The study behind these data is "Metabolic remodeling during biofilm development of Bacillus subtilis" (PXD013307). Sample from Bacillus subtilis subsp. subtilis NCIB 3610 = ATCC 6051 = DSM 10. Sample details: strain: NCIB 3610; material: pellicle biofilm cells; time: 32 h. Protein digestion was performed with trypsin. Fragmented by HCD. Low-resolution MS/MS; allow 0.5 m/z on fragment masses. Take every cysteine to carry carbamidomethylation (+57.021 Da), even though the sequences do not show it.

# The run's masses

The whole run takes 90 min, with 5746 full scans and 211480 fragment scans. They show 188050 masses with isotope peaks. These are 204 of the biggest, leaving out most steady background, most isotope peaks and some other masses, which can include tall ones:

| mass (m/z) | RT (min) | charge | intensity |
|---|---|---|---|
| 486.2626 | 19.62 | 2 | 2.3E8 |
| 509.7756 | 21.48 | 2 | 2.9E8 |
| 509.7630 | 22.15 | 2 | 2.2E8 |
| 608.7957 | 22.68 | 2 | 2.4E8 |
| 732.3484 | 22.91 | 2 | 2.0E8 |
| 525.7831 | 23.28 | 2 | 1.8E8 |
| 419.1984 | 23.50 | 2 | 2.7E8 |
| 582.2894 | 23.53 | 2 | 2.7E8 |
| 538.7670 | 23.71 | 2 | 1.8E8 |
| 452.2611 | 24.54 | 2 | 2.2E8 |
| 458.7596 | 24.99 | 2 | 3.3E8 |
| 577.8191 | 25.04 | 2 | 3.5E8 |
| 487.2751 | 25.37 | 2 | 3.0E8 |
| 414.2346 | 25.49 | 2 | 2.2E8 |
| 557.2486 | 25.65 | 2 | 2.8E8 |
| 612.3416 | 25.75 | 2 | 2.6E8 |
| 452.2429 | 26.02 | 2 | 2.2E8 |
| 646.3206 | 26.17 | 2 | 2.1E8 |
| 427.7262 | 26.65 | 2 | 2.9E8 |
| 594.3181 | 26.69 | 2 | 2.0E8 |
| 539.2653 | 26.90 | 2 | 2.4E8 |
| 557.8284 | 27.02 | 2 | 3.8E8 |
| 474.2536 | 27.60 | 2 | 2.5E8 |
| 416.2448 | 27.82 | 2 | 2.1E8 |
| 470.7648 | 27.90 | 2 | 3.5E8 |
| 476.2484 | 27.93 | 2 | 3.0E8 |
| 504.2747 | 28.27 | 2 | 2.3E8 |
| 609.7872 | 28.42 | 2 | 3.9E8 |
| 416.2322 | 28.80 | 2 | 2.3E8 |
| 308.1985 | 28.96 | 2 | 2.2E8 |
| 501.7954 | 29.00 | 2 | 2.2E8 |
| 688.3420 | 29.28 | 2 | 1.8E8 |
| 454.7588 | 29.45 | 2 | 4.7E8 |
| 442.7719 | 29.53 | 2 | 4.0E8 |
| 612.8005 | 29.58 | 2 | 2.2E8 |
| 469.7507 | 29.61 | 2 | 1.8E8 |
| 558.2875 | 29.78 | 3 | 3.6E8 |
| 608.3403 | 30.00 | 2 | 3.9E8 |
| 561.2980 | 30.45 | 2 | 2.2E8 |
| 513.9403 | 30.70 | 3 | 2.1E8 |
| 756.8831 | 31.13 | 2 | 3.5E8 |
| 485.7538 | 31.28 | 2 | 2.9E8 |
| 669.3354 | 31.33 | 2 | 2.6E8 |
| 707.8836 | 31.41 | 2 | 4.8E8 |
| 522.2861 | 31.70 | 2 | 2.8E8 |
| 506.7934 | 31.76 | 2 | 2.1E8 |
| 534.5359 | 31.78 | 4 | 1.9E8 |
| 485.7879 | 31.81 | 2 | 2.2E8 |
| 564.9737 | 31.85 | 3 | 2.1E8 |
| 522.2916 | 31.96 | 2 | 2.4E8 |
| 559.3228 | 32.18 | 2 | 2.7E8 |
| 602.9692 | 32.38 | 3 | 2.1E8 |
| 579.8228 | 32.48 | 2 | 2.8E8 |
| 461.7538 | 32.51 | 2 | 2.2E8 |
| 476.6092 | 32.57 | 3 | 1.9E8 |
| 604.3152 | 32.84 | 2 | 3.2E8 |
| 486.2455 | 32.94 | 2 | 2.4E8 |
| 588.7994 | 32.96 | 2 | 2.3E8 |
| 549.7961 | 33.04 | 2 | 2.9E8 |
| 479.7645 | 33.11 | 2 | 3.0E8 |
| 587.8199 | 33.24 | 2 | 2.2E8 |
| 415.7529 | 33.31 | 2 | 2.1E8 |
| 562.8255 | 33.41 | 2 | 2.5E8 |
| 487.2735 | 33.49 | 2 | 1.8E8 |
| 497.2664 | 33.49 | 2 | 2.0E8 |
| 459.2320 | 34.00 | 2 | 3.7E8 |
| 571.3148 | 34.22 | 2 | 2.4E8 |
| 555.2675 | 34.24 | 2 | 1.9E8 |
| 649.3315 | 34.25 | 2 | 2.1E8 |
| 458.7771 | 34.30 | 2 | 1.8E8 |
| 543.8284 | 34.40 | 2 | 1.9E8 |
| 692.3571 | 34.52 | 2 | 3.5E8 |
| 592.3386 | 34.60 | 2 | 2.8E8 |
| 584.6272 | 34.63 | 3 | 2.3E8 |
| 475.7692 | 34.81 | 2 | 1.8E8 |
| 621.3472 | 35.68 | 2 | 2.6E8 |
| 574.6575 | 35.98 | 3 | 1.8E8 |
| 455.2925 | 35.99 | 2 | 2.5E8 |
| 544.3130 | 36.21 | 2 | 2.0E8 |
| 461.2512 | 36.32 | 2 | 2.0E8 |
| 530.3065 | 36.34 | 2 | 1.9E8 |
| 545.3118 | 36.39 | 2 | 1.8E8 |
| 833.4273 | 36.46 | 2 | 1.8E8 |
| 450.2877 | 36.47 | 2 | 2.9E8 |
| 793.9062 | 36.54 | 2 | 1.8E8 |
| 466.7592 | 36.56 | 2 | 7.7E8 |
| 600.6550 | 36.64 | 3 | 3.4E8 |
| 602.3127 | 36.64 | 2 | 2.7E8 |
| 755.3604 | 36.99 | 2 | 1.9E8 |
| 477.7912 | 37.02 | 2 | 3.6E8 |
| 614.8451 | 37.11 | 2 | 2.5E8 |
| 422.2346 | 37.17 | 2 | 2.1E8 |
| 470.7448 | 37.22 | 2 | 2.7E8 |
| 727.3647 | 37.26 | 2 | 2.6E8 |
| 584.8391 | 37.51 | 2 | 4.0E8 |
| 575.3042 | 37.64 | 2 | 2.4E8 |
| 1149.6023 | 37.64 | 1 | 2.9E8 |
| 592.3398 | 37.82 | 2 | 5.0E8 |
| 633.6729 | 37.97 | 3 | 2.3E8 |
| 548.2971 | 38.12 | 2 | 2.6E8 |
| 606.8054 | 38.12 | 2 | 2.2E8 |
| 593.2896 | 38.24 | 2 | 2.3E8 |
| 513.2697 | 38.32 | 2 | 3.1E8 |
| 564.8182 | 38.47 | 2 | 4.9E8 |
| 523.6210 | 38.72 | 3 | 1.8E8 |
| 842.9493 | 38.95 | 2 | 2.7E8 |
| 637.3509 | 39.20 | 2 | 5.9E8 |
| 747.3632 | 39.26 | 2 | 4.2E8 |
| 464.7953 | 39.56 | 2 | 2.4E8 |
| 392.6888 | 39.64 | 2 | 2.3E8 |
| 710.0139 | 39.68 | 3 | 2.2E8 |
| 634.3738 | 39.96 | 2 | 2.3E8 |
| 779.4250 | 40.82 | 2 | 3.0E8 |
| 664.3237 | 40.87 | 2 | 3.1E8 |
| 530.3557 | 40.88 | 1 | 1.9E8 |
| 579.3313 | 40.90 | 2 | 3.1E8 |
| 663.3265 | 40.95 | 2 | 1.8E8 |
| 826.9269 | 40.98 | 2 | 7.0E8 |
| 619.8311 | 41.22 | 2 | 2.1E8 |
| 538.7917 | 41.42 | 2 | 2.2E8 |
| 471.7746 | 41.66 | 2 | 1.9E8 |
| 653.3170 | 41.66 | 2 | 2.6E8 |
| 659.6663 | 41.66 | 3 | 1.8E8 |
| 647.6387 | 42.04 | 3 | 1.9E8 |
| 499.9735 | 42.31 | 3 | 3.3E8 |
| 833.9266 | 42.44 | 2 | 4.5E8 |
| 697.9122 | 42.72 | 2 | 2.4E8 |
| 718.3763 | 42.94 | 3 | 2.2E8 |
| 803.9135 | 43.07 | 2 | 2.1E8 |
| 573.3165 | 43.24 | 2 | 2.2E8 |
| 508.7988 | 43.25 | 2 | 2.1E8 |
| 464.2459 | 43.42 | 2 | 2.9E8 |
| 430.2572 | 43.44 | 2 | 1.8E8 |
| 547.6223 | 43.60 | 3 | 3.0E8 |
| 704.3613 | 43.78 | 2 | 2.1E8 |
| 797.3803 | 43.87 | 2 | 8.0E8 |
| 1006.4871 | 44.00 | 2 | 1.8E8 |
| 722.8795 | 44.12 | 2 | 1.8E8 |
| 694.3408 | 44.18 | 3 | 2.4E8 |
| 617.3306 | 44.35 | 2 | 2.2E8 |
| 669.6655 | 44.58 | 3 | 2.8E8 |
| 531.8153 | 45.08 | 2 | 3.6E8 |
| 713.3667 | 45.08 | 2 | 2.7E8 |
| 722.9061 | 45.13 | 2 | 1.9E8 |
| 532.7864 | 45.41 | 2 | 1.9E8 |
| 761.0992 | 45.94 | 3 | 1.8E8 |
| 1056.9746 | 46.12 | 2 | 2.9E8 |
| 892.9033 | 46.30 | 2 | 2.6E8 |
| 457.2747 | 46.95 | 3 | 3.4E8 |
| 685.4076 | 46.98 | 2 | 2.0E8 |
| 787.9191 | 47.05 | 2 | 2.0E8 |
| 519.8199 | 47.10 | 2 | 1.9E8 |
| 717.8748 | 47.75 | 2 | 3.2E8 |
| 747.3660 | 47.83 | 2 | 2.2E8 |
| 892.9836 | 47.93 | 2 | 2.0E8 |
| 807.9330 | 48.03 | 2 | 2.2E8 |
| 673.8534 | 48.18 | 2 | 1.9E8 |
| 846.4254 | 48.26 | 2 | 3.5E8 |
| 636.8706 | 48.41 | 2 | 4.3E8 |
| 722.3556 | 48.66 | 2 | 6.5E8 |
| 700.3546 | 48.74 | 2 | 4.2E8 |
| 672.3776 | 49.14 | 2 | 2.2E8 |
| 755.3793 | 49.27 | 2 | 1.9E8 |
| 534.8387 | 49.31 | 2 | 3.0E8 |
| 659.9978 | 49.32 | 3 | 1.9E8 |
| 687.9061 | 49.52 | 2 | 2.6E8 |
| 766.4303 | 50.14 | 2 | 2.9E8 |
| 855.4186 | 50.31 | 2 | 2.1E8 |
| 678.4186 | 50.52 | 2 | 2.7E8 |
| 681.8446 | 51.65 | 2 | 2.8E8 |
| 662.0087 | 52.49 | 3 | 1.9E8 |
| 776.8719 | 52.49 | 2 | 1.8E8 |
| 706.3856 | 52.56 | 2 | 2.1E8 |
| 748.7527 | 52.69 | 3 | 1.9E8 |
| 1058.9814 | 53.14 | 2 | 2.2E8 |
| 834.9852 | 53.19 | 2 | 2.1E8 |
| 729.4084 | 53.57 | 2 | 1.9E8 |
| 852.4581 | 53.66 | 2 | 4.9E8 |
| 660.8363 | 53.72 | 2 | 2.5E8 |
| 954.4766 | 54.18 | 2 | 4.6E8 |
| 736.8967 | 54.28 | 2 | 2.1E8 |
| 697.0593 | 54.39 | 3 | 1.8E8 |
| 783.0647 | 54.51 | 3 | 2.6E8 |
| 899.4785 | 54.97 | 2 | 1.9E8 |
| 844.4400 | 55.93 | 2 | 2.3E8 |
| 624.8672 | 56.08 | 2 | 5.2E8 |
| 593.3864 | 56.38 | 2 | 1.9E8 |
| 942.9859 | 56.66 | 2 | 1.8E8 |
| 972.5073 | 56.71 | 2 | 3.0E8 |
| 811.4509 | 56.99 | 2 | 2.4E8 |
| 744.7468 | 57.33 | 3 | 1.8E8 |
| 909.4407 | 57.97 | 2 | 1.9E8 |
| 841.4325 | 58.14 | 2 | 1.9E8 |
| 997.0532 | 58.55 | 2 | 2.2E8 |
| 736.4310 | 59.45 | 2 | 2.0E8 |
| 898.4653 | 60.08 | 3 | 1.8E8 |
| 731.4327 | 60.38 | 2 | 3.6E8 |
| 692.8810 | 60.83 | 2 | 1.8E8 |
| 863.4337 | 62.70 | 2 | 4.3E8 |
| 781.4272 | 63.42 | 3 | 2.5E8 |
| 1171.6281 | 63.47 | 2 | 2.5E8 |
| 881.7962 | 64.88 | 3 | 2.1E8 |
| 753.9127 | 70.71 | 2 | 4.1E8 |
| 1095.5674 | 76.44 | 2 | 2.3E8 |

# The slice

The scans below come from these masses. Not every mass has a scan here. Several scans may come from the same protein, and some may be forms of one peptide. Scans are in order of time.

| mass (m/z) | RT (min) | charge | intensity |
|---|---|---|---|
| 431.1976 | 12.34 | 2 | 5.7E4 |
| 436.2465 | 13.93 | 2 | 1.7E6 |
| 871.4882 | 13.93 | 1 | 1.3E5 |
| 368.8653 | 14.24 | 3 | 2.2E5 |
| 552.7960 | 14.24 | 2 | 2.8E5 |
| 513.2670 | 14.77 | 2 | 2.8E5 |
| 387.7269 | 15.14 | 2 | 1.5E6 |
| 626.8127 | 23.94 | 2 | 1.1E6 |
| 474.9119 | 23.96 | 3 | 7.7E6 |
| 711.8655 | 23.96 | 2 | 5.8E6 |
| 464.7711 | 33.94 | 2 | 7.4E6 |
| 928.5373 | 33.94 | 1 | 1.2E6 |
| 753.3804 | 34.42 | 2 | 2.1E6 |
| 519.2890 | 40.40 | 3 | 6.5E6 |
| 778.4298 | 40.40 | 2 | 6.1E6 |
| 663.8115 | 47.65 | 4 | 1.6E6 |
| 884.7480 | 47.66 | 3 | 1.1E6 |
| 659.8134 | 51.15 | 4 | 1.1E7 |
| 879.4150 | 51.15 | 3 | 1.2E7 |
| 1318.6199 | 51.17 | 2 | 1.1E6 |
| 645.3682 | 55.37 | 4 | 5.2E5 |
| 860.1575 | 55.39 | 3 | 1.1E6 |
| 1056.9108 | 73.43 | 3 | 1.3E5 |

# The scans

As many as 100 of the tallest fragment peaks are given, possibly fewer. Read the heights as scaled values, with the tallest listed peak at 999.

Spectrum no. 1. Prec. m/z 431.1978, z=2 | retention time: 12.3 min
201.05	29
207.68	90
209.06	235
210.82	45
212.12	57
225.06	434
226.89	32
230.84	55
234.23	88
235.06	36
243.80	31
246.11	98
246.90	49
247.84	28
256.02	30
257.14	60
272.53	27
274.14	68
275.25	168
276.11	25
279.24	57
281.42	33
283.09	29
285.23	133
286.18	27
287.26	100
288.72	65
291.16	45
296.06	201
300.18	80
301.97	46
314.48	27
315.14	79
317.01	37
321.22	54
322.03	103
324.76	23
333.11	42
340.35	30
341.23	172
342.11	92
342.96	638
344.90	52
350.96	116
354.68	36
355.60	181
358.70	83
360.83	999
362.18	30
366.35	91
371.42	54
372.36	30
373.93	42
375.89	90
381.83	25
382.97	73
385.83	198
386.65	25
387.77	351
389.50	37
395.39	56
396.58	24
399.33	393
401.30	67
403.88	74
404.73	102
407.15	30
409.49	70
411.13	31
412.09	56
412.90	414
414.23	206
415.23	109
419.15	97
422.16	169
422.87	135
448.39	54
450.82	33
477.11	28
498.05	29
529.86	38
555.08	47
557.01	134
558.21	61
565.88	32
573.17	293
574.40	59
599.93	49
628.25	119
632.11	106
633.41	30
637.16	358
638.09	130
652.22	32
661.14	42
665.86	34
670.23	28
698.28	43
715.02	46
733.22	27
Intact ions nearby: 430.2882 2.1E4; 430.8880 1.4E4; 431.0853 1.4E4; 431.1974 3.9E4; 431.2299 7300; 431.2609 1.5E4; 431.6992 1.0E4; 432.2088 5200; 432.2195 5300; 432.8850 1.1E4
Peak labels: 234.23 y2 +SK, 419.15 y4 +NA, 637.16 y6 +AM[Oxidation], 387.77 y7 2+ +H, 225.06 b2 +SH, 296.06 b3 +A, 557.01 b5 +M[Oxidation]N, 628.25 b6 +A, 422.16 prec-H2O 2+, 558.21 b5 iso1, 638.09 y6 iso1
Shortlist: {"SHAM[Oxidation]NASK": "very high"}
From: Large ribosomal subunit protein bL28 (rpmB, P37807)

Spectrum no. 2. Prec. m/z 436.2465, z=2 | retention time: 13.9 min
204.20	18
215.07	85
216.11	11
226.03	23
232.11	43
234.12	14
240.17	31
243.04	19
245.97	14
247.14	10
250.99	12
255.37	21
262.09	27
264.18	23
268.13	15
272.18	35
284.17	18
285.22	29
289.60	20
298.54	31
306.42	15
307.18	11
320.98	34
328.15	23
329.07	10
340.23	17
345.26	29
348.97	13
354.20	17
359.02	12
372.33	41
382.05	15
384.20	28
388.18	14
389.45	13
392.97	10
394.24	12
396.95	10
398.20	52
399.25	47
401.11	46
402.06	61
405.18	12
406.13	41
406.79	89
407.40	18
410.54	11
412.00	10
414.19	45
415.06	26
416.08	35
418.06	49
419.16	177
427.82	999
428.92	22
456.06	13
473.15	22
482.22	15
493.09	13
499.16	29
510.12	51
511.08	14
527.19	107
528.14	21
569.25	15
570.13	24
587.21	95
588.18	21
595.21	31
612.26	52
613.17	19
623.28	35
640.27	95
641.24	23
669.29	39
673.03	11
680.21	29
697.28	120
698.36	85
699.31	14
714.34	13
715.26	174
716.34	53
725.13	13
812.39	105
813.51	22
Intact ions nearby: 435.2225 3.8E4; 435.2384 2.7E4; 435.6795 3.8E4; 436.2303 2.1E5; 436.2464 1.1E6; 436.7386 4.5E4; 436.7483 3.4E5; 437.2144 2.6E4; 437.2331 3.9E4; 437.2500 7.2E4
Peak labels: 232.11 y2 +GR, 345.26 y3 +I, 473.15 y4 +Q, 587.21 y5 +N, 715.26 y6 +Q, 527.19 b4, 640.27 b5 +I, 697.28 b6 +G, 215.07 y2-NH3, 328.15 y3-NH3, 510.12 b4-NH3, 623.28 b5-NH3, 680.21 b6-NH3, 499.16 a4, 612.26 a5, 669.29 a6, 511.08 b4-NH3 iso1, 528.14 b4 iso1, 588.18 y5 iso1, 641.24 b5 iso1, 716.34 y6 iso1
Shortlist: {"RQNQIGR": "very high"}
From: Methionine aminopeptidase 2 (mapB, O34484)

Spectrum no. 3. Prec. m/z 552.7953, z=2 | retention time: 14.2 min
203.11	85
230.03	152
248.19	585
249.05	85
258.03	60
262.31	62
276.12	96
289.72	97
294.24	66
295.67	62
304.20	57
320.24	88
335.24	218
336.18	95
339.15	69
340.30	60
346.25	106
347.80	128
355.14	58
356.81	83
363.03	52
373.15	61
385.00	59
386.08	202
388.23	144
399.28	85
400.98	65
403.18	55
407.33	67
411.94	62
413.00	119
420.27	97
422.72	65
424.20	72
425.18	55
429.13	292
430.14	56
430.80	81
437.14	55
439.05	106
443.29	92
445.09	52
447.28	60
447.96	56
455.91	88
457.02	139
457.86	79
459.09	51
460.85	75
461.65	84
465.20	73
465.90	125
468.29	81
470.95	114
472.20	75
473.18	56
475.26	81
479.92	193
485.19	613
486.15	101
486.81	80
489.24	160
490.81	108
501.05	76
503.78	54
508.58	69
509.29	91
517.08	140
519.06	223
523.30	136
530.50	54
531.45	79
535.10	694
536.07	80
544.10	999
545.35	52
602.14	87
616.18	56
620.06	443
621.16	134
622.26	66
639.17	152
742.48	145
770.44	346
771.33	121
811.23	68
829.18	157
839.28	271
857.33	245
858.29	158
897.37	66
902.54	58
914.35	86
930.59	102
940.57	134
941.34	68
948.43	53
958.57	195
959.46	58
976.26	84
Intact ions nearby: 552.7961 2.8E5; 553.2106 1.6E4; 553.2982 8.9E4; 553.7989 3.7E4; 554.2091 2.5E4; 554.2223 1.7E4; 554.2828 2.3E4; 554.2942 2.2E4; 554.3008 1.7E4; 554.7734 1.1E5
Peak labels: 248.19 y2 +TK, 335.24 y3 +S, 523.30 y5 +GM, 620.06 y6 +P, 948.43 y9 +KAE, 485.19 b4, 770.44 b7 +PGM, 857.33 b8 +S, 958.57 b9 +T, 339.15 b3-NH3, 468.29 b4-NH3, 940.57 b9-H2O, 544.10 prec-H2O 2+, 486.15 b4 iso1, 621.16 y6 iso1, 771.33 b7 iso1, 858.29 b8 iso1, 959.46 b9 iso1
Shortlist: {"RKAEPGMSTK": "very high"}
From: Methionine aminopeptidase 2 (mapB, O34484)

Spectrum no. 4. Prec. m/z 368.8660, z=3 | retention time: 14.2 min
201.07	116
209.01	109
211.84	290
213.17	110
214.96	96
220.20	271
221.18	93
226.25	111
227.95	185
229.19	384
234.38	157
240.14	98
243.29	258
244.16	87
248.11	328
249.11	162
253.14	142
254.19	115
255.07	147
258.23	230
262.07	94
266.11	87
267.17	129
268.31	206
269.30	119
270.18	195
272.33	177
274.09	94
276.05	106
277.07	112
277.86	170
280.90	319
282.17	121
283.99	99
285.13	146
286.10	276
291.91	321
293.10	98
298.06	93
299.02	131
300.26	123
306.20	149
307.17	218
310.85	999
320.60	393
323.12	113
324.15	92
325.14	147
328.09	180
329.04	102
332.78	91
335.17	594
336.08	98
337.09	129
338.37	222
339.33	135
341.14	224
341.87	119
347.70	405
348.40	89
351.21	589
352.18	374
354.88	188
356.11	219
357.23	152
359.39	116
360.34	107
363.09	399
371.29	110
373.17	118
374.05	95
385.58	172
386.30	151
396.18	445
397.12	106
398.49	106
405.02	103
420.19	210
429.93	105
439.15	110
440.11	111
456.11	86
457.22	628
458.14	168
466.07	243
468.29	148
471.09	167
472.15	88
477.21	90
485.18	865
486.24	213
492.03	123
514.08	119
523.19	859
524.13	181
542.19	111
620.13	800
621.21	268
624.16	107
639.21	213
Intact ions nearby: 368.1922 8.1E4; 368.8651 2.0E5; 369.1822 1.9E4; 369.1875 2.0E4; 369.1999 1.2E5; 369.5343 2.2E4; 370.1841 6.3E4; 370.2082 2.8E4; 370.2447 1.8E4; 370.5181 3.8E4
Same neutral mass as scan 3, at another charge and at about the same time. Shared peaks include that scan's b4, y2, y3, y5 and y6.
Peak labels: 248.11 y2 +TK, 335.17 y3 +S, 466.07 y4 +M, 523.19 y5 +G, 262.07 y5 2+, 620.13 y6 +P, 310.85 y6 2+, 285.13 b2 +RK, 356.11 b3 +A, 485.18 b4 +E, 291.91 b5 2+ +P, 639.21 b6 +G, 320.60 b6 2+, 363.09 prec-H2O 3+, 486.24 b4 iso1, 524.13 y5 iso1, 621.21 y6 iso1
Shortlist: {"RKAEPGMSTK": "very high"}
From: Methionine aminopeptidase 2 (mapB, O34484)

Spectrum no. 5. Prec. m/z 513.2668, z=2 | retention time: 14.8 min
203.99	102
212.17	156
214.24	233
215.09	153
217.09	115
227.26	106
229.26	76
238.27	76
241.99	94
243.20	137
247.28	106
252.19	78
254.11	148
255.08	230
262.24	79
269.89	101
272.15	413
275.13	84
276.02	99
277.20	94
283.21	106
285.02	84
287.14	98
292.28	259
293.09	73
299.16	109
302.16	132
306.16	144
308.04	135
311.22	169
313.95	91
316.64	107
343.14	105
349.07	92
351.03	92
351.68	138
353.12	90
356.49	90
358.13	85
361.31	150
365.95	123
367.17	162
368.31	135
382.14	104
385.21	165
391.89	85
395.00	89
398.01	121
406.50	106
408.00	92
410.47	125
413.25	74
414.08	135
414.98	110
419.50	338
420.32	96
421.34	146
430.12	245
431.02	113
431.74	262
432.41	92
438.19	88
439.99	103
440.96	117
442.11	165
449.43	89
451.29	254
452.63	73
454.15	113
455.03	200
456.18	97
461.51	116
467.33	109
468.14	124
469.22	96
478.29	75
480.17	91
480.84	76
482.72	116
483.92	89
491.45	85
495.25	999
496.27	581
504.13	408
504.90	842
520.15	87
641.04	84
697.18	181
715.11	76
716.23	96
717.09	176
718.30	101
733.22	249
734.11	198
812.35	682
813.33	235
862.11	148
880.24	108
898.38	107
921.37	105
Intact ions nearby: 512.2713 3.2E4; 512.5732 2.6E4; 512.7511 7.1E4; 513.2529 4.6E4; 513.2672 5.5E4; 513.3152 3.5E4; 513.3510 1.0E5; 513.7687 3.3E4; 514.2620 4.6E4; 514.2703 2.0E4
Peak labels: 275.13 y2 +KK, 438.19 y3 +Y, 812.35 y7, 214.24 b2 +NV, 733.22 b7-H2O, 504.13 prec-H2O 2+, 813.33 y7 iso1
Shortlist: {"NVDGTTYKK": "very high"}
From: Uncharacterized protein YkzF (ykzF, O31697)

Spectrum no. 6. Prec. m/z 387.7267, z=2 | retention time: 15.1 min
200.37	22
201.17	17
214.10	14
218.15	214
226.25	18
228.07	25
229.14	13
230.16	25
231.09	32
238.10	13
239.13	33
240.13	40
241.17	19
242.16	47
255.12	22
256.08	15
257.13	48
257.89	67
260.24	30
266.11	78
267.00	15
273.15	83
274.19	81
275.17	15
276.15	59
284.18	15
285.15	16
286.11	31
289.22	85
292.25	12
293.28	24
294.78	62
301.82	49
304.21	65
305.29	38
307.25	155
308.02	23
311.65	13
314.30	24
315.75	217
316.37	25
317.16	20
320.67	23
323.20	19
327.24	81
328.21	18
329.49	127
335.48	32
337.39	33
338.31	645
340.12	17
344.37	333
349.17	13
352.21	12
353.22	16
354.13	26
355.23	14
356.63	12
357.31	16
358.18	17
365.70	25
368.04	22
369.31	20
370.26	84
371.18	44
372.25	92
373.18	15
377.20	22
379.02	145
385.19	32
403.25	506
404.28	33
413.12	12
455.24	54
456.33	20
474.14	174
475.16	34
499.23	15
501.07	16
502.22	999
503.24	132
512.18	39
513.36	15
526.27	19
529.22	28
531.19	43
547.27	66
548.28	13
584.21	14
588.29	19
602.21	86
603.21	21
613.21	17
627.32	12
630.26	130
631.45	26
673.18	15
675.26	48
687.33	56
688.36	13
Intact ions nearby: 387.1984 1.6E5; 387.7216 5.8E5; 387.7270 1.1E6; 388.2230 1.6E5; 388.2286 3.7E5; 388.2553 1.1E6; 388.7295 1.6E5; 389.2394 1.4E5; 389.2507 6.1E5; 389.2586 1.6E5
Peak labels: 274.19 y2 +RV, 403.25 y3 +E, 502.22 y4 +V, 630.26 y5 +K, 315.75 y5 2+, 687.33 y6 +G, 344.37 y6 2+, 273.15 b3 +SGK, 372.25 b4 +V, 257.13 y2-NH3, 385.19 y3-H2O, 255.12 b3-H2O, 379.02 prec-H2O 2+, 373.18 b4 iso1, 404.28 y3 iso1, 503.24 y4 iso1, 631.45 y5 iso1, 688.36 y6 iso1
Shortlist: {"SGKVERV": "very high"}
From: Large ribosomal subunit protein bL28 (rpmB, P37807)

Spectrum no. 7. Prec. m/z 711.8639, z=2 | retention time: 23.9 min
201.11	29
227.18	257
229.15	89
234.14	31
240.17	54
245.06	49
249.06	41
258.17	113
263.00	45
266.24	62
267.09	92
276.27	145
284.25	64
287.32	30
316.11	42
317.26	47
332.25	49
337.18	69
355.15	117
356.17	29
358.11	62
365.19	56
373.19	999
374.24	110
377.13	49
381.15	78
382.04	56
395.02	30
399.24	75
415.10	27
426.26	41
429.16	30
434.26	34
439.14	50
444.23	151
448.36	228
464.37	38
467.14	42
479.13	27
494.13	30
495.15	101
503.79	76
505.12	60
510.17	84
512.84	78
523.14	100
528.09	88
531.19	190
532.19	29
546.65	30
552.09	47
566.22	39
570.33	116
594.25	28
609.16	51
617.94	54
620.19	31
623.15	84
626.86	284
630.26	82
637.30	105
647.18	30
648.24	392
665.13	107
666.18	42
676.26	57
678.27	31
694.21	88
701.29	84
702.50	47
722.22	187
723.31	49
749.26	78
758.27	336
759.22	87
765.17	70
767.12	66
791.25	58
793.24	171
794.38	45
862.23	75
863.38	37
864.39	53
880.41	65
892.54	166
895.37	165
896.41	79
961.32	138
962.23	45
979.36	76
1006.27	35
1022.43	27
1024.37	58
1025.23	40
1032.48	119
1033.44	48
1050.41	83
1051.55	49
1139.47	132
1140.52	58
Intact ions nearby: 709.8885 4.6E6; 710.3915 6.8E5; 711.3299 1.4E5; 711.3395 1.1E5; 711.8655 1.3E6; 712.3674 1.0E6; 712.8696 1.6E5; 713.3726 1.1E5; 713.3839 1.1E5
Peak labels: 276.27 y2 +EK, 373.19 y3 +P, 444.23 y4 +A, 531.19 y5 +S, 630.26 y6 +V, 701.29 y7 +A, 758.27 y8 +G, 895.37 y9 +H, 448.36 y9 2+, 1024.37 y10 +E, 1139.47 y11 +D, 570.33 y11 2+, 626.86 y12 2+ +L, 284.25 b3 +AVL, 399.24 b4 +D, 528.09 b5 +E, 665.13 b6 +H, 722.22 b7 +G, 793.24 b8 +A, 892.54 b9 +V, 979.36 b10 +S, 1050.41 b11 +A, 355.15 y3-H2O, 426.26 y4-H2O, 266.24 b3-H2O, 381.15 b4-H2O, 510.17 b5-H2O, 647.18 b6-H2O, 961.32 b10-H2O, 1032.48 b11-H2O, 637.30 a6, 374.24 y3 iso1, 532.19 y5 iso1, 666.18 b6 iso1, 723.31 b7 iso1, 759.22 y8 iso1, 794.38 b8 iso1, 896.41 y9 iso1, 962.23 b10-H2O iso1, 1025.23 y10 iso1, 1033.44 b11-H2O iso1, 1051.55 b11 iso1, 1140.52 y11 iso1
Shortlist: {"AVLDEHGAVSAPEK": "very high"}
From: Methionine aminopeptidase 2 (mapB, O34484)

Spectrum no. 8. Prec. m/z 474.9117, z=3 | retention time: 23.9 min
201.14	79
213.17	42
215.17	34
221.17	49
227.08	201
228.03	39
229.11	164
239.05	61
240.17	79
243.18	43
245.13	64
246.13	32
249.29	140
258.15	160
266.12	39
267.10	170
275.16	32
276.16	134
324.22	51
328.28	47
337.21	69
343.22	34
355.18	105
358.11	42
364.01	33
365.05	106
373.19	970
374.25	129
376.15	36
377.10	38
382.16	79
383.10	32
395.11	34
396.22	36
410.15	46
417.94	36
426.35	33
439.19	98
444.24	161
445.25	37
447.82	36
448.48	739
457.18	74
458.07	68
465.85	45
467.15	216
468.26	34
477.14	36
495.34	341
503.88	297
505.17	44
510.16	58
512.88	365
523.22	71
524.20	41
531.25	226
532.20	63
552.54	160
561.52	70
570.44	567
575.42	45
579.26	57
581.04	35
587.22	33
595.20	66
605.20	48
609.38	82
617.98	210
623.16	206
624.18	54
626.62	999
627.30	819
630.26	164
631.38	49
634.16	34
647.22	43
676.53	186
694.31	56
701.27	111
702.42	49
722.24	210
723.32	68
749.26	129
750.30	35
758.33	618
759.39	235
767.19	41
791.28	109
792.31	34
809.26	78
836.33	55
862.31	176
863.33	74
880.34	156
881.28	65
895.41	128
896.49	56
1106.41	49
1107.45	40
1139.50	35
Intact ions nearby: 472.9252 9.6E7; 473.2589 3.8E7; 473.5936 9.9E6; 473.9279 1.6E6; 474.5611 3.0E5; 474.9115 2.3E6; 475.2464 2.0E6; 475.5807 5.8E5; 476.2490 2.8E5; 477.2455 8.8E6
Same neutral mass as scan 7, in a different charge state and at about the same time. The peaks in common include scan 7's y6, y7, y8, y9, y9 2+, y11, y11 2+ and y12 2+.
Peak labels: 276.16 y2 +EK, 373.19 y3 +P, 444.24 y4 +A, 531.25 y5 +S, 630.26 y6 +V, 701.27 y7 +A, 758.33 y8 +G, 895.41 y9 +H, 448.48 y9 2+, 512.88 y10 2+ +E, 1139.50 y11 +D, 570.44 y11 2+, 626.62 y12 2+ +L, 676.53 y13 2+ +V, 722.24 b7, 258.15 y2-H2O, 355.18 y3-H2O, 439.19 y9-H2O 2+, 503.88 y10-H2O 2+, 617.98 y12-H2O 2+, 374.25 y3 iso1, 445.25 y4 iso1, 532.20 y5 iso1, 631.38 y6 iso1, 702.42 y7 iso1, 723.32 b7 iso1, 759.39 y8 iso1, 896.49 y9 iso1
Shortlist: {"AVLDEHGAVSAPEK": "very high"}
From: Methionine aminopeptidase 2 (mapB, O34484)

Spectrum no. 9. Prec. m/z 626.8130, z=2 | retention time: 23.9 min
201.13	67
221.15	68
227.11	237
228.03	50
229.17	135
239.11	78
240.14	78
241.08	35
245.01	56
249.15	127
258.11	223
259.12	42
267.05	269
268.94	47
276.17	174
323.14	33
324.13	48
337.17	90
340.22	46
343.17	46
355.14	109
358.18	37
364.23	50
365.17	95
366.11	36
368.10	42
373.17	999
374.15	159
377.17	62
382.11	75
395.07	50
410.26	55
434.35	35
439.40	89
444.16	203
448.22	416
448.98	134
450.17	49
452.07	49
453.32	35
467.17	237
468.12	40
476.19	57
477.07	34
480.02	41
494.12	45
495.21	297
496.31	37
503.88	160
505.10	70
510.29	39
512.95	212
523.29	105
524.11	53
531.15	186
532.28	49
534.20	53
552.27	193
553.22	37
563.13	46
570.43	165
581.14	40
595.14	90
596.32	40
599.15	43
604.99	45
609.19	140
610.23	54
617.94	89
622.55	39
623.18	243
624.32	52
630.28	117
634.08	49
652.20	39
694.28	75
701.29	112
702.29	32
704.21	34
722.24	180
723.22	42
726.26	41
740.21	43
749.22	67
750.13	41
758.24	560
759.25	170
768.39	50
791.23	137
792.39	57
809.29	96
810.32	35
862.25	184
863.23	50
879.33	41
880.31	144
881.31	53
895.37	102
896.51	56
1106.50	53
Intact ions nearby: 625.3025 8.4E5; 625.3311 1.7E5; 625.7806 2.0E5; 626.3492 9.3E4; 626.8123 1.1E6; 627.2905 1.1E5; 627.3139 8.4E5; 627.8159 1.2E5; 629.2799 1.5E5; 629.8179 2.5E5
Compared with scan 7, the neutral mass is about 170.10 Da lighter. The two peak together, so the shorter may have broken off the longer in the ion source. Shared peaks include that scan's y4, y5, y6, y7, y8, y9, y9 2+ and y11 2+. Shifted by that mass: scan 7's b4 to 229.17 (b2 here), b5 to 358.18 (b3 here), b6 to 495.21 (b4 here), b7 to 552.27 (b5 here), b8 to 623.18 (b6 here).
Peak labels: 276.17 y2 +EK, 373.17 y3 +P, 444.16 y4 +A, 531.15 y5 +S, 630.28 y6 +V, 701.29 y7 +A, 758.24 y8 +G, 895.37 y9 +H, 448.22 y9 2+, 512.95 y10 2+ +E, 570.43 y11 2+ +D, 229.17 b2 +LD, 358.18 b3 +E, 495.21 b4 +H, 552.27 b5 +G, 623.18 b6 +A, 722.24 b7 +V, 809.29 b8 +S, 880.31 b9 +A, 1106.50 b11 +PE, 258.11 y2-H2O, 355.14 y3-H2O, 740.21 y8-H2O, 534.20 b5-H2O, 704.21 b7-H2O, 791.23 b8-H2O, 862.25 b9-H2O, 201.13 a2, 467.17 a4, 694.28 a7, 617.94 prec-H2O 2+, 374.15 y3 iso1, 496.31 b4 iso1, 532.28 y5 iso1, 553.22 b5 iso1, 624.32 b6 iso1, 702.29 y7 iso1, 723.22 b7 iso1, 759.25 y8 iso1, 792.39 b8-H2O iso1, 810.32 b8 iso1, 863.23 b9-H2O iso1, 881.31 b9 iso1, 896.51 y9 iso1
Shortlist: {"LDEHGAVSAPEK": "very high"}
From: Methionine aminopeptidase 2 (mapB, O34484)

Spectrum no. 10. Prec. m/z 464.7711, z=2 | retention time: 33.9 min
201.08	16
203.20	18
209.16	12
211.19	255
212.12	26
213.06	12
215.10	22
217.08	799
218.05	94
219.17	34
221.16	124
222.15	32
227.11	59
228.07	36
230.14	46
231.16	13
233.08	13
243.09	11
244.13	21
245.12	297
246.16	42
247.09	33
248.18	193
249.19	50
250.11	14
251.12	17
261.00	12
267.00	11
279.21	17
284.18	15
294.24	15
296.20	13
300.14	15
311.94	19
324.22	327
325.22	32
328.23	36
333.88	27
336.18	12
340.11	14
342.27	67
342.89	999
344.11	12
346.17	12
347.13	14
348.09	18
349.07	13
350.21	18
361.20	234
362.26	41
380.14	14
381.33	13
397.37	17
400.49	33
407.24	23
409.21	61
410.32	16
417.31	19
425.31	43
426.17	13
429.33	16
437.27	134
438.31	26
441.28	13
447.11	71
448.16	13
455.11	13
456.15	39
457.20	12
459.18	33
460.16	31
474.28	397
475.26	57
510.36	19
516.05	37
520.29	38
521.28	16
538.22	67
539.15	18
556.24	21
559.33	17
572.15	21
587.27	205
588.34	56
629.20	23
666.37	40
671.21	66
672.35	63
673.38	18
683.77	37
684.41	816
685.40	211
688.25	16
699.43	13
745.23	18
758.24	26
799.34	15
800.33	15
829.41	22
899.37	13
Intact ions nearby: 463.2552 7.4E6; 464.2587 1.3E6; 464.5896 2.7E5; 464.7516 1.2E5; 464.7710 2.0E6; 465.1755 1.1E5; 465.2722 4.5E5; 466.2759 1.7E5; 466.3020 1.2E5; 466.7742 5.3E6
Peak labels: 248.18 y2 +TK, 361.20 y3 +L, 474.28 y4 +I, 587.27 y5 +I, 684.41 y6 +P, 342.89 y6 2+, 245.12 b2 +DE, 342.27 b3 +P, 230.14 y2-H2O, 666.37 y6-H2O, 227.11 b2-H2O, 324.22 b3-H2O, 437.27 b4-H2O, 217.08 a2, 362.26 y3 iso1, 438.31 b4-H2O iso1, 475.26 y4 iso1, 588.34 y5 iso1, 685.40 y6 iso1
Shortlist: {"DEPIILTK": "high"}
From: Methionine aminopeptidase 2 (mapB, O34484)

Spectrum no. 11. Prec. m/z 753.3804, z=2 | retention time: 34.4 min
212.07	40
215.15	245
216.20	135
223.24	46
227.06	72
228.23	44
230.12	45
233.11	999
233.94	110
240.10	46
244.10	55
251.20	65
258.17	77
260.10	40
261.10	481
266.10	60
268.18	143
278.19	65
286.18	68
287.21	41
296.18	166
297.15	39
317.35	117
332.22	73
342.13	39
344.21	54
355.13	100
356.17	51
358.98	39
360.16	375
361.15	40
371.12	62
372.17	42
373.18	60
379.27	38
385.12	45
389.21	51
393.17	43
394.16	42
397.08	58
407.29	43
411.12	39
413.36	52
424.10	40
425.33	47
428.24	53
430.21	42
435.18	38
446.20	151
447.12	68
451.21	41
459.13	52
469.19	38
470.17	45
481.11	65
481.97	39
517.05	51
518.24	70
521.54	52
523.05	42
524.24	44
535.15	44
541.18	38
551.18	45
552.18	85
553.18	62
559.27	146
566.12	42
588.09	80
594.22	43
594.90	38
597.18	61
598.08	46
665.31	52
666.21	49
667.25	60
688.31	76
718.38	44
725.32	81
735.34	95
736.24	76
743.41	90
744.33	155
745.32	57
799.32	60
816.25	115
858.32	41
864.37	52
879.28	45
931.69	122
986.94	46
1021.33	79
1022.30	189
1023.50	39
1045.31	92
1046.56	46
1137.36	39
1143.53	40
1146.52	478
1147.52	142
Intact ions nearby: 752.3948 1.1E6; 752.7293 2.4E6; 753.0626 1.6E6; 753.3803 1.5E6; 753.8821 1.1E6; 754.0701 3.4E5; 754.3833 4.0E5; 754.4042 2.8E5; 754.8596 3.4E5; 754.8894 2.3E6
Peak labels: 260.10 y2 +LK, 317.35 y3 +G, 446.20 y4 +E, 559.27 y5 +L, 688.31 y6 +E, 1146.52 y10, 261.10 b2 +M[Oxidation]I, 360.16 b3 +V, 428.24 y4-H2O, 342.13 b3-H2O, 233.11 a2, 332.22 a3, 744.33 prec-H2O 2+, 361.15 b3 iso1, 1147.52 y10 iso1
Shortlist: {"M[Oxidation]IVTNDQELEGLK": "very high"}
From: Methionine aminopeptidase 2 (mapB, O34484)

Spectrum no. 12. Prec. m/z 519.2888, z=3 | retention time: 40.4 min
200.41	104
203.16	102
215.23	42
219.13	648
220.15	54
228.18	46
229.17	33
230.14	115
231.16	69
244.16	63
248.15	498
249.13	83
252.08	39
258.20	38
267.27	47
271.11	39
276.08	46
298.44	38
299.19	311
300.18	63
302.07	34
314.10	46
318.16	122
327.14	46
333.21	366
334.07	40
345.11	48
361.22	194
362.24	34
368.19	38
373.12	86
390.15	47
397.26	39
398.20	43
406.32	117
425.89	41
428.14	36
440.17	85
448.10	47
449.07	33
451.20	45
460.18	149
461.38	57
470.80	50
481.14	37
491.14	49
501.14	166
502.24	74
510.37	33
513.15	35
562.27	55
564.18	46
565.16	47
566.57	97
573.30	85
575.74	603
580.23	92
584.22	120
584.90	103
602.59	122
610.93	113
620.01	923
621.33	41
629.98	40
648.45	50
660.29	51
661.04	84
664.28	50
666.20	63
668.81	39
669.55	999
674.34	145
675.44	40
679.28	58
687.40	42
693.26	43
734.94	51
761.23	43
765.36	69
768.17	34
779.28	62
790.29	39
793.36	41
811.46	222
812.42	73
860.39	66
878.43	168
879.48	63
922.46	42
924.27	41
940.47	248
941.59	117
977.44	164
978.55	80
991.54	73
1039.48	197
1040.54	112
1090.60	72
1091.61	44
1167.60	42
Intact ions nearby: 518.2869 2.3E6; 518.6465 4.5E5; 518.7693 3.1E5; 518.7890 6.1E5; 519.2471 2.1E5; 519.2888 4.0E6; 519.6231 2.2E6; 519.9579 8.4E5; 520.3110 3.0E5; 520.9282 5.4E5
Peak labels: 248.15 y2 +TK, 361.22 y3 +I, 460.18 y4 +V, 573.30 y5 +I, 674.34 y6 +T, 811.46 y7 +H, 406.32 y7 2+, 940.47 y8 +E, 470.80 y8 2+, 1039.48 y9 +V, 1167.60 y10 +Q, 584.22 y10 2+, 620.01 y11 2+ +A, 669.55 y12 2+ +V, 734.94 y13 2+ +M, 219.13 b2 +SM, 318.16 b3 +V, 373.12 b7 2+, 230.14 y2-H2O, 610.93 y11-H2O 2+, 362.24 y3 iso1, 461.38 y4 iso1, 675.44 y6 iso1, 812.42 y7 iso1, 941.59 y8 iso1, 1040.54 y9 iso1
Shortlist: {"SMVAQVEHTIVITK": "very high"}
From: Methionine aminopeptidase 2 (mapB, O34484)

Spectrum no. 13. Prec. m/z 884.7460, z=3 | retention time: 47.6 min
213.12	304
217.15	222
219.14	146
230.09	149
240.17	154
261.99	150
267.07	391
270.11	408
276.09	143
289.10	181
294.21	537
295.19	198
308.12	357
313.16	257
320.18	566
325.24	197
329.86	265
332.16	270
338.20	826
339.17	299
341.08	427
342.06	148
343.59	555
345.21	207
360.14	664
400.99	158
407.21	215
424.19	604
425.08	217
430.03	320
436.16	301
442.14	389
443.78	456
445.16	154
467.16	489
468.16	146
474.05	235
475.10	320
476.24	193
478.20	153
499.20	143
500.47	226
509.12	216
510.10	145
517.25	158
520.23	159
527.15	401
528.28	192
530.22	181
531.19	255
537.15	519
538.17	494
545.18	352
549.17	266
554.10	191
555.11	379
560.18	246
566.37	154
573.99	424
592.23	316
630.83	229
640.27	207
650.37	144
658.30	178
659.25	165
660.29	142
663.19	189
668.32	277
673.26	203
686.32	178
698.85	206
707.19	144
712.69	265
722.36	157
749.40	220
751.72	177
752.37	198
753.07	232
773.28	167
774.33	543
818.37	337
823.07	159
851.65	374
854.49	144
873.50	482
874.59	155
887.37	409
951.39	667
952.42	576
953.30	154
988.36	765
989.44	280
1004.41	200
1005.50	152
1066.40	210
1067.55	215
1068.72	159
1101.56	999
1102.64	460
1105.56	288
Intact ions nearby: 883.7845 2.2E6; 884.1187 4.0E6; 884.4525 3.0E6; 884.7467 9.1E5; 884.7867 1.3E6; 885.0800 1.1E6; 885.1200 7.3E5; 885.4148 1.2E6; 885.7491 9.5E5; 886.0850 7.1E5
Peak labels: 294.21 y2 +FK, 407.21 y3 +L, 478.20 y4 +A, 592.23 y5 +N, 707.19 y6 +D, 854.49 y7 +F, 951.39 y8 +P, 1066.40 y9 +D, 338.20 b3 +SLH, 467.16 b4 +E, 749.40 b7 +APN, 443.78 b8 2+ +H, 500.47 b9 2+ +I, 573.99 b10 2+ +M[Oxidation], 630.83 b11 2+ +N, 851.65 b14 2+ +YYD, 276.09 y2-H2O, 520.23 b5-H2O, 468.16 b4 iso1
Shortlist: {"SLHEAPNHIM[Oxidation]NYYDPFDNALFK": "very high"}
From: Methionine aminopeptidase 2 (mapB, O34484)

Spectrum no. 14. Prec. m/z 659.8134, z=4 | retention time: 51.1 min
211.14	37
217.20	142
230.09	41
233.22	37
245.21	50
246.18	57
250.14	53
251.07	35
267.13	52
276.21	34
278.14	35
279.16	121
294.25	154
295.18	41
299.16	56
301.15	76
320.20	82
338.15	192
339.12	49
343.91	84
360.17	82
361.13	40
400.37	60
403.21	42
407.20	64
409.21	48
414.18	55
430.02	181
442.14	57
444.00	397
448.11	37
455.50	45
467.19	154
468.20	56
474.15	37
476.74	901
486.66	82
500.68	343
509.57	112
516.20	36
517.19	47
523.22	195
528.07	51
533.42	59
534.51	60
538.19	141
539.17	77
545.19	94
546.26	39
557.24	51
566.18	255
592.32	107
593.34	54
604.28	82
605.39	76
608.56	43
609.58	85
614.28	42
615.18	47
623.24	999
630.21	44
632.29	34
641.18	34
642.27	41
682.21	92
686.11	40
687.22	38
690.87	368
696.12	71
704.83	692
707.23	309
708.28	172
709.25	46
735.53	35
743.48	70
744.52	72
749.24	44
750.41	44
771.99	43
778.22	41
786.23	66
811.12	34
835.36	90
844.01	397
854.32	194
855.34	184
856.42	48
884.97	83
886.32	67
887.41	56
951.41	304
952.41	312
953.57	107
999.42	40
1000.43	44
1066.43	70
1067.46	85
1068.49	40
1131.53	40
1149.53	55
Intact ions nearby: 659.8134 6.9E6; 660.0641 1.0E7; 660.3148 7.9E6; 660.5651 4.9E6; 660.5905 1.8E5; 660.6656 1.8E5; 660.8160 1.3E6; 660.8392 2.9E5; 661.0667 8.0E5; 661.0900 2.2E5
Against scan 13, the neutral mass is about 15.99 Da lighter. Recurring here: scan 13's b9 2+, y2, y3, y5, y6, y7, y8 and y9. Shifted by that mass, divided by the ion's charge: that scan's b10 2+ to 566.18, b11 2+ to 623.24.
Peak labels: 294.25 y2 +FK, 407.20 y3 +L, 592.32 y5 +NA, 707.23 y6 +D, 854.32 y7 +F, 951.41 y8 +P, 476.74 y8 2+, 1066.43 y9 +D, 338.15 b3 +SLH, 467.19 b4 +E, 538.19 b5 +A, 749.24 b7 +PN, 886.32 b8 +H, 444.00 b8 2+, 999.42 b9 +I, 500.68 b9 2+, 566.18 b10 2+ +M, 623.24 b11 2+ +N, 682.21 b17 3+, 320.20 b3-H2O, 468.20 b4 iso1, 593.34 y5 iso1, 708.28 y6 iso1
Shortlist: {"SLHEAPNHIMNYYDPFDNALFK": "very high"}
From: Methionine aminopeptidase 2 (mapB, O34484)

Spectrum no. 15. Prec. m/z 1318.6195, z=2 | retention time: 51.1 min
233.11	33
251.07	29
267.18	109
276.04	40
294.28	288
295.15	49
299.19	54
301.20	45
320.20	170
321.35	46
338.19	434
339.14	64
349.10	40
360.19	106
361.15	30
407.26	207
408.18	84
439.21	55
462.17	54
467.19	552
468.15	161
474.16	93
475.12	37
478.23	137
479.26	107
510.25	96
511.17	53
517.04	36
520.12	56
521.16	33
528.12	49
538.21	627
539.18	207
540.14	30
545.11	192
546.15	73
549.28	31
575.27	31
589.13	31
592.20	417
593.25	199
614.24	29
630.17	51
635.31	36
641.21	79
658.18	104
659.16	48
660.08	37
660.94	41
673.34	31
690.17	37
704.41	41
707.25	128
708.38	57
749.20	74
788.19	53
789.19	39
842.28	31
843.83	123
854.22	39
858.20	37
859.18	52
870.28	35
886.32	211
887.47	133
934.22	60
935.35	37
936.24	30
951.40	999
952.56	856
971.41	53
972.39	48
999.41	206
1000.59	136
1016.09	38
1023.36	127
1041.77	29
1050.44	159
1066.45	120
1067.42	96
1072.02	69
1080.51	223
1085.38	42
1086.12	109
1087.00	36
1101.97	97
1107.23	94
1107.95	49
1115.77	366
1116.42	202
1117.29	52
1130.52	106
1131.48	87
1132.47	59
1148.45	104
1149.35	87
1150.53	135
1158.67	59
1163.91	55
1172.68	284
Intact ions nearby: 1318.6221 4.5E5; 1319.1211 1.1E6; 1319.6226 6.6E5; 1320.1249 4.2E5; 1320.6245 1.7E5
The same neutral mass as scan 14, in a different charge state and at about the same time. Shared peaks include scan 14's b7, b8, b9, y3, y5, y6, y8 and y9.
Peak labels: 407.26 y3 +LFK, 478.23 y4 +A, 592.20 y5 +N, 707.25 y6 +D, 951.40 y8 +PF, 1066.45 y9 +D, 338.19 b3 +SLH, 467.19 b4 +E, 538.21 b5 +A, 635.31 b6 +P, 749.20 b7 +N, 886.32 b8 +H, 999.41 b9 +I, 1130.52 b10 +M, 1115.77 b19 2+, 575.27 y5-NH3, 320.20 b3-H2O, 520.12 b5-H2O, 439.21 a4, 510.25 a5, 971.41 a9, 468.15 b4 iso1, 539.18 b5 iso1, 593.25 y5 iso1, 708.38 y6 iso1, 887.47 b8 iso1, 1000.59 b9 iso1, 1067.42 y9 iso1, 1131.48 b10 iso1
Shortlist: {"SLHEAPNHIMNYYDPFDNALFK": "very high"}
From: Methionine aminopeptidase 2 (mapB, O34484)

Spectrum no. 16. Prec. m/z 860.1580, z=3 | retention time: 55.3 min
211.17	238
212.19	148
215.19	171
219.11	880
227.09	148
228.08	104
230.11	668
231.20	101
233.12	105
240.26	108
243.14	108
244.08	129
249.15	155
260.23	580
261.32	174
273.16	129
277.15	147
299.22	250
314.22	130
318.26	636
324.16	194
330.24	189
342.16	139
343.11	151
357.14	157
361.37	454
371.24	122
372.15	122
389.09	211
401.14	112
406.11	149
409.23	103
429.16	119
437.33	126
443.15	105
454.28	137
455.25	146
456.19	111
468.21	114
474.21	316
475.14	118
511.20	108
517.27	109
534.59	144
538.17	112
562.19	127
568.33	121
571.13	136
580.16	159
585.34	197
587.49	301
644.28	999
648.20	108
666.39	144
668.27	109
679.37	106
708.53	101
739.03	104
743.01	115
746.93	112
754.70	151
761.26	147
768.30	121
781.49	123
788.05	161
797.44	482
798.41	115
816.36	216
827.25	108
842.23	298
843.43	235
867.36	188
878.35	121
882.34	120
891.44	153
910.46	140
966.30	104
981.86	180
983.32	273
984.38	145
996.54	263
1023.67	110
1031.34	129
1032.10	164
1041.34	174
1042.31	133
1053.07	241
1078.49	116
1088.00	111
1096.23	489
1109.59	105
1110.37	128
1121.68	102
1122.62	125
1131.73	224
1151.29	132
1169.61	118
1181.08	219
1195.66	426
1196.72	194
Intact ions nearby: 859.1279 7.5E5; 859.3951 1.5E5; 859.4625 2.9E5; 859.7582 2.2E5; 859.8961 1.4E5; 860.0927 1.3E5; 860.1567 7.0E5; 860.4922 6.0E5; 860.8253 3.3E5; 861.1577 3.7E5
Peak labels: 260.23 y2 +KL, 361.37 y3 +T, 474.21 y4 +L, 587.49 y5 +I, 797.44 y7 +PI, 1169.61 y10 +KDE, 219.11 b2 +SM, 318.26 b3 +V, 389.09 b4 +A, 517.27 b5 +Q, 1195.66 b11, 827.25 b15 2+, 891.44 b16 2+ +E, 996.54 b18 2+ +PI, 1053.07 b19 2+ +I, 1109.59 b20 2+ +L, 371.24 b4-H2O, 475.14 y4 iso1, 798.41 y7 iso1, 1196.72 b11 iso1
Shortlist: {"SMVAQVEHTIVITKDEPIILTKL": "very high"}
From: Methionine aminopeptidase 2 (mapB, O34484)

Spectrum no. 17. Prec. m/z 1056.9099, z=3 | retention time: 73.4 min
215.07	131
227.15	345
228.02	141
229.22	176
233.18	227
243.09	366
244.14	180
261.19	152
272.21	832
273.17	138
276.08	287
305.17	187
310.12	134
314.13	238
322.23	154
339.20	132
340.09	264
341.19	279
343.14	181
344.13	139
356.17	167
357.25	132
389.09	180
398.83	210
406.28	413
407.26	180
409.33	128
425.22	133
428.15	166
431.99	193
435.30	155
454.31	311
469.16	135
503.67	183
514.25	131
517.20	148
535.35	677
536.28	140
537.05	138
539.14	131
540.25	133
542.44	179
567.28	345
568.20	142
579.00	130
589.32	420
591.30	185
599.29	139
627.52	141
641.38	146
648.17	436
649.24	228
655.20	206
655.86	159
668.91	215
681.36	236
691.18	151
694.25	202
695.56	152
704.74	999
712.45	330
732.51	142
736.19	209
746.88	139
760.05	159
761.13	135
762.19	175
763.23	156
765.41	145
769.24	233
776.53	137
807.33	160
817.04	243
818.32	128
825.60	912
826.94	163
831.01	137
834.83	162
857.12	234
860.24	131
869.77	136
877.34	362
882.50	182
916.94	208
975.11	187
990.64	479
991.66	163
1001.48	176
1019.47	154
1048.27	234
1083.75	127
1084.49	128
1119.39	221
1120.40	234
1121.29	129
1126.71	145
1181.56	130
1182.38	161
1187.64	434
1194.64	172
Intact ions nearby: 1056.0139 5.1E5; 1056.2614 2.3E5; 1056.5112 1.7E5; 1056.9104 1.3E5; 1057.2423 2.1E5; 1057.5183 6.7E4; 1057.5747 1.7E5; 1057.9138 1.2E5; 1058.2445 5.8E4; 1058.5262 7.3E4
Peak labels: 305.17 y3 +GTK, 406.28 y4 +T, 535.35 y5 +E, 648.17 y6 +I, 877.34 y8 +ND, 990.64 y9 +I, 1119.39 y10 +E, 916.94 y17 2+, 227.15 b2 +LL, 340.09 b3 +L, 454.31 b4 +N, 567.28 b5 +I, 668.91 b11 2+, 704.74 b12 2+ +A, 825.60 b14 2+ +IE, 322.23 b3-H2O, 776.53 b7-NH3, 536.28 y5 iso1, 568.20 b5 iso1, 649.24 y6 iso1, 991.66 y9 iso1
Shortlist: {"LLLNILINHEYAIELLSSEINDIETGTK": "very high"}
From: Uncharacterized protein YkzF (ykzF, O31697)

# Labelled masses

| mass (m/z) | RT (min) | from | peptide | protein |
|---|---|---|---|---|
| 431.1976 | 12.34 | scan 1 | SHAM[Oxidation]NASK | rpmB |
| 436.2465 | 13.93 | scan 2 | RQNQIGR | mapB |
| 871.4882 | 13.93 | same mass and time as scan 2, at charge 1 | RQNQIGR | mapB |
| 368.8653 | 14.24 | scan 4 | RKAEPGMSTK | mapB |
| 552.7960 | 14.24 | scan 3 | RKAEPGMSTK | mapB |
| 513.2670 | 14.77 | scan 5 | NVDGTTYKK | ykzF |
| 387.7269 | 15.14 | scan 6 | SGKVERV | rpmB |
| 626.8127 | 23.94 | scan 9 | LDEHGAVSAPEK | mapB |
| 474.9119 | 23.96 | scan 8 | AVLDEHGAVSAPEK | mapB |
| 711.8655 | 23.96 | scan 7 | AVLDEHGAVSAPEK | mapB |
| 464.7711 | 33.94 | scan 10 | DEPIILTK | mapB |
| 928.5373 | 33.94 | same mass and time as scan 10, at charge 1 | DEPIILTK | mapB |
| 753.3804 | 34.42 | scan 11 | M[Oxidation]IVTNDQELEGLK | mapB |
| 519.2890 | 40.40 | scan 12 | SMVAQVEHTIVITK | mapB |
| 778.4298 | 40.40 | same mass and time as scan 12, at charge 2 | SMVAQVEHTIVITK | mapB |
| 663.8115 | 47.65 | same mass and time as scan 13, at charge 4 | SLHEAPNHIM[Oxidation]NYYDPFDNALFK | mapB |
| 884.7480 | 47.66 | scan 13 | SLHEAPNHIM[Oxidation]NYYDPFDNALFK | mapB |
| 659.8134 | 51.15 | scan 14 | SLHEAPNHIMNYYDPFDNALFK | mapB |
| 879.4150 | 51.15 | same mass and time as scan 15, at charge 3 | SLHEAPNHIMNYYDPFDNALFK | mapB |
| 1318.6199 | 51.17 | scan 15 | SLHEAPNHIMNYYDPFDNALFK | mapB |
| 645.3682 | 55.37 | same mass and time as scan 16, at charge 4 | SMVAQVEHTIVITKDEPIILTKL | mapB |
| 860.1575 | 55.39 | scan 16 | SMVAQVEHTIVITKDEPIILTKL | mapB |
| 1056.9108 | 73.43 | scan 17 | LLLNILINHEYAIELLSSEINDIETGTK | ykzF |

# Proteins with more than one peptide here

- Scans 1 and 6: 2 peptides of Large ribosomal subunit protein bL28 (rpmB, P37807). These scans cover residues 19-26 and 56-62 of its 62 residues.
- Scans 2, 3, 4, 7, 8, 9, 10, 11, 12, 13, 14, 15 and 16: 9 peptides of Methionine aminopeptidase 2 (mapB, O34484). These scans cover residues 1-13, 28-37, 45-58, 142-148, 173-194 and 227-249 of its 249 residues.
- Scans 5 and 17: 2 peptides of Uncharacterized protein YkzF (ykzF, O31697). These scans cover residues 17-53 of its 65 residues.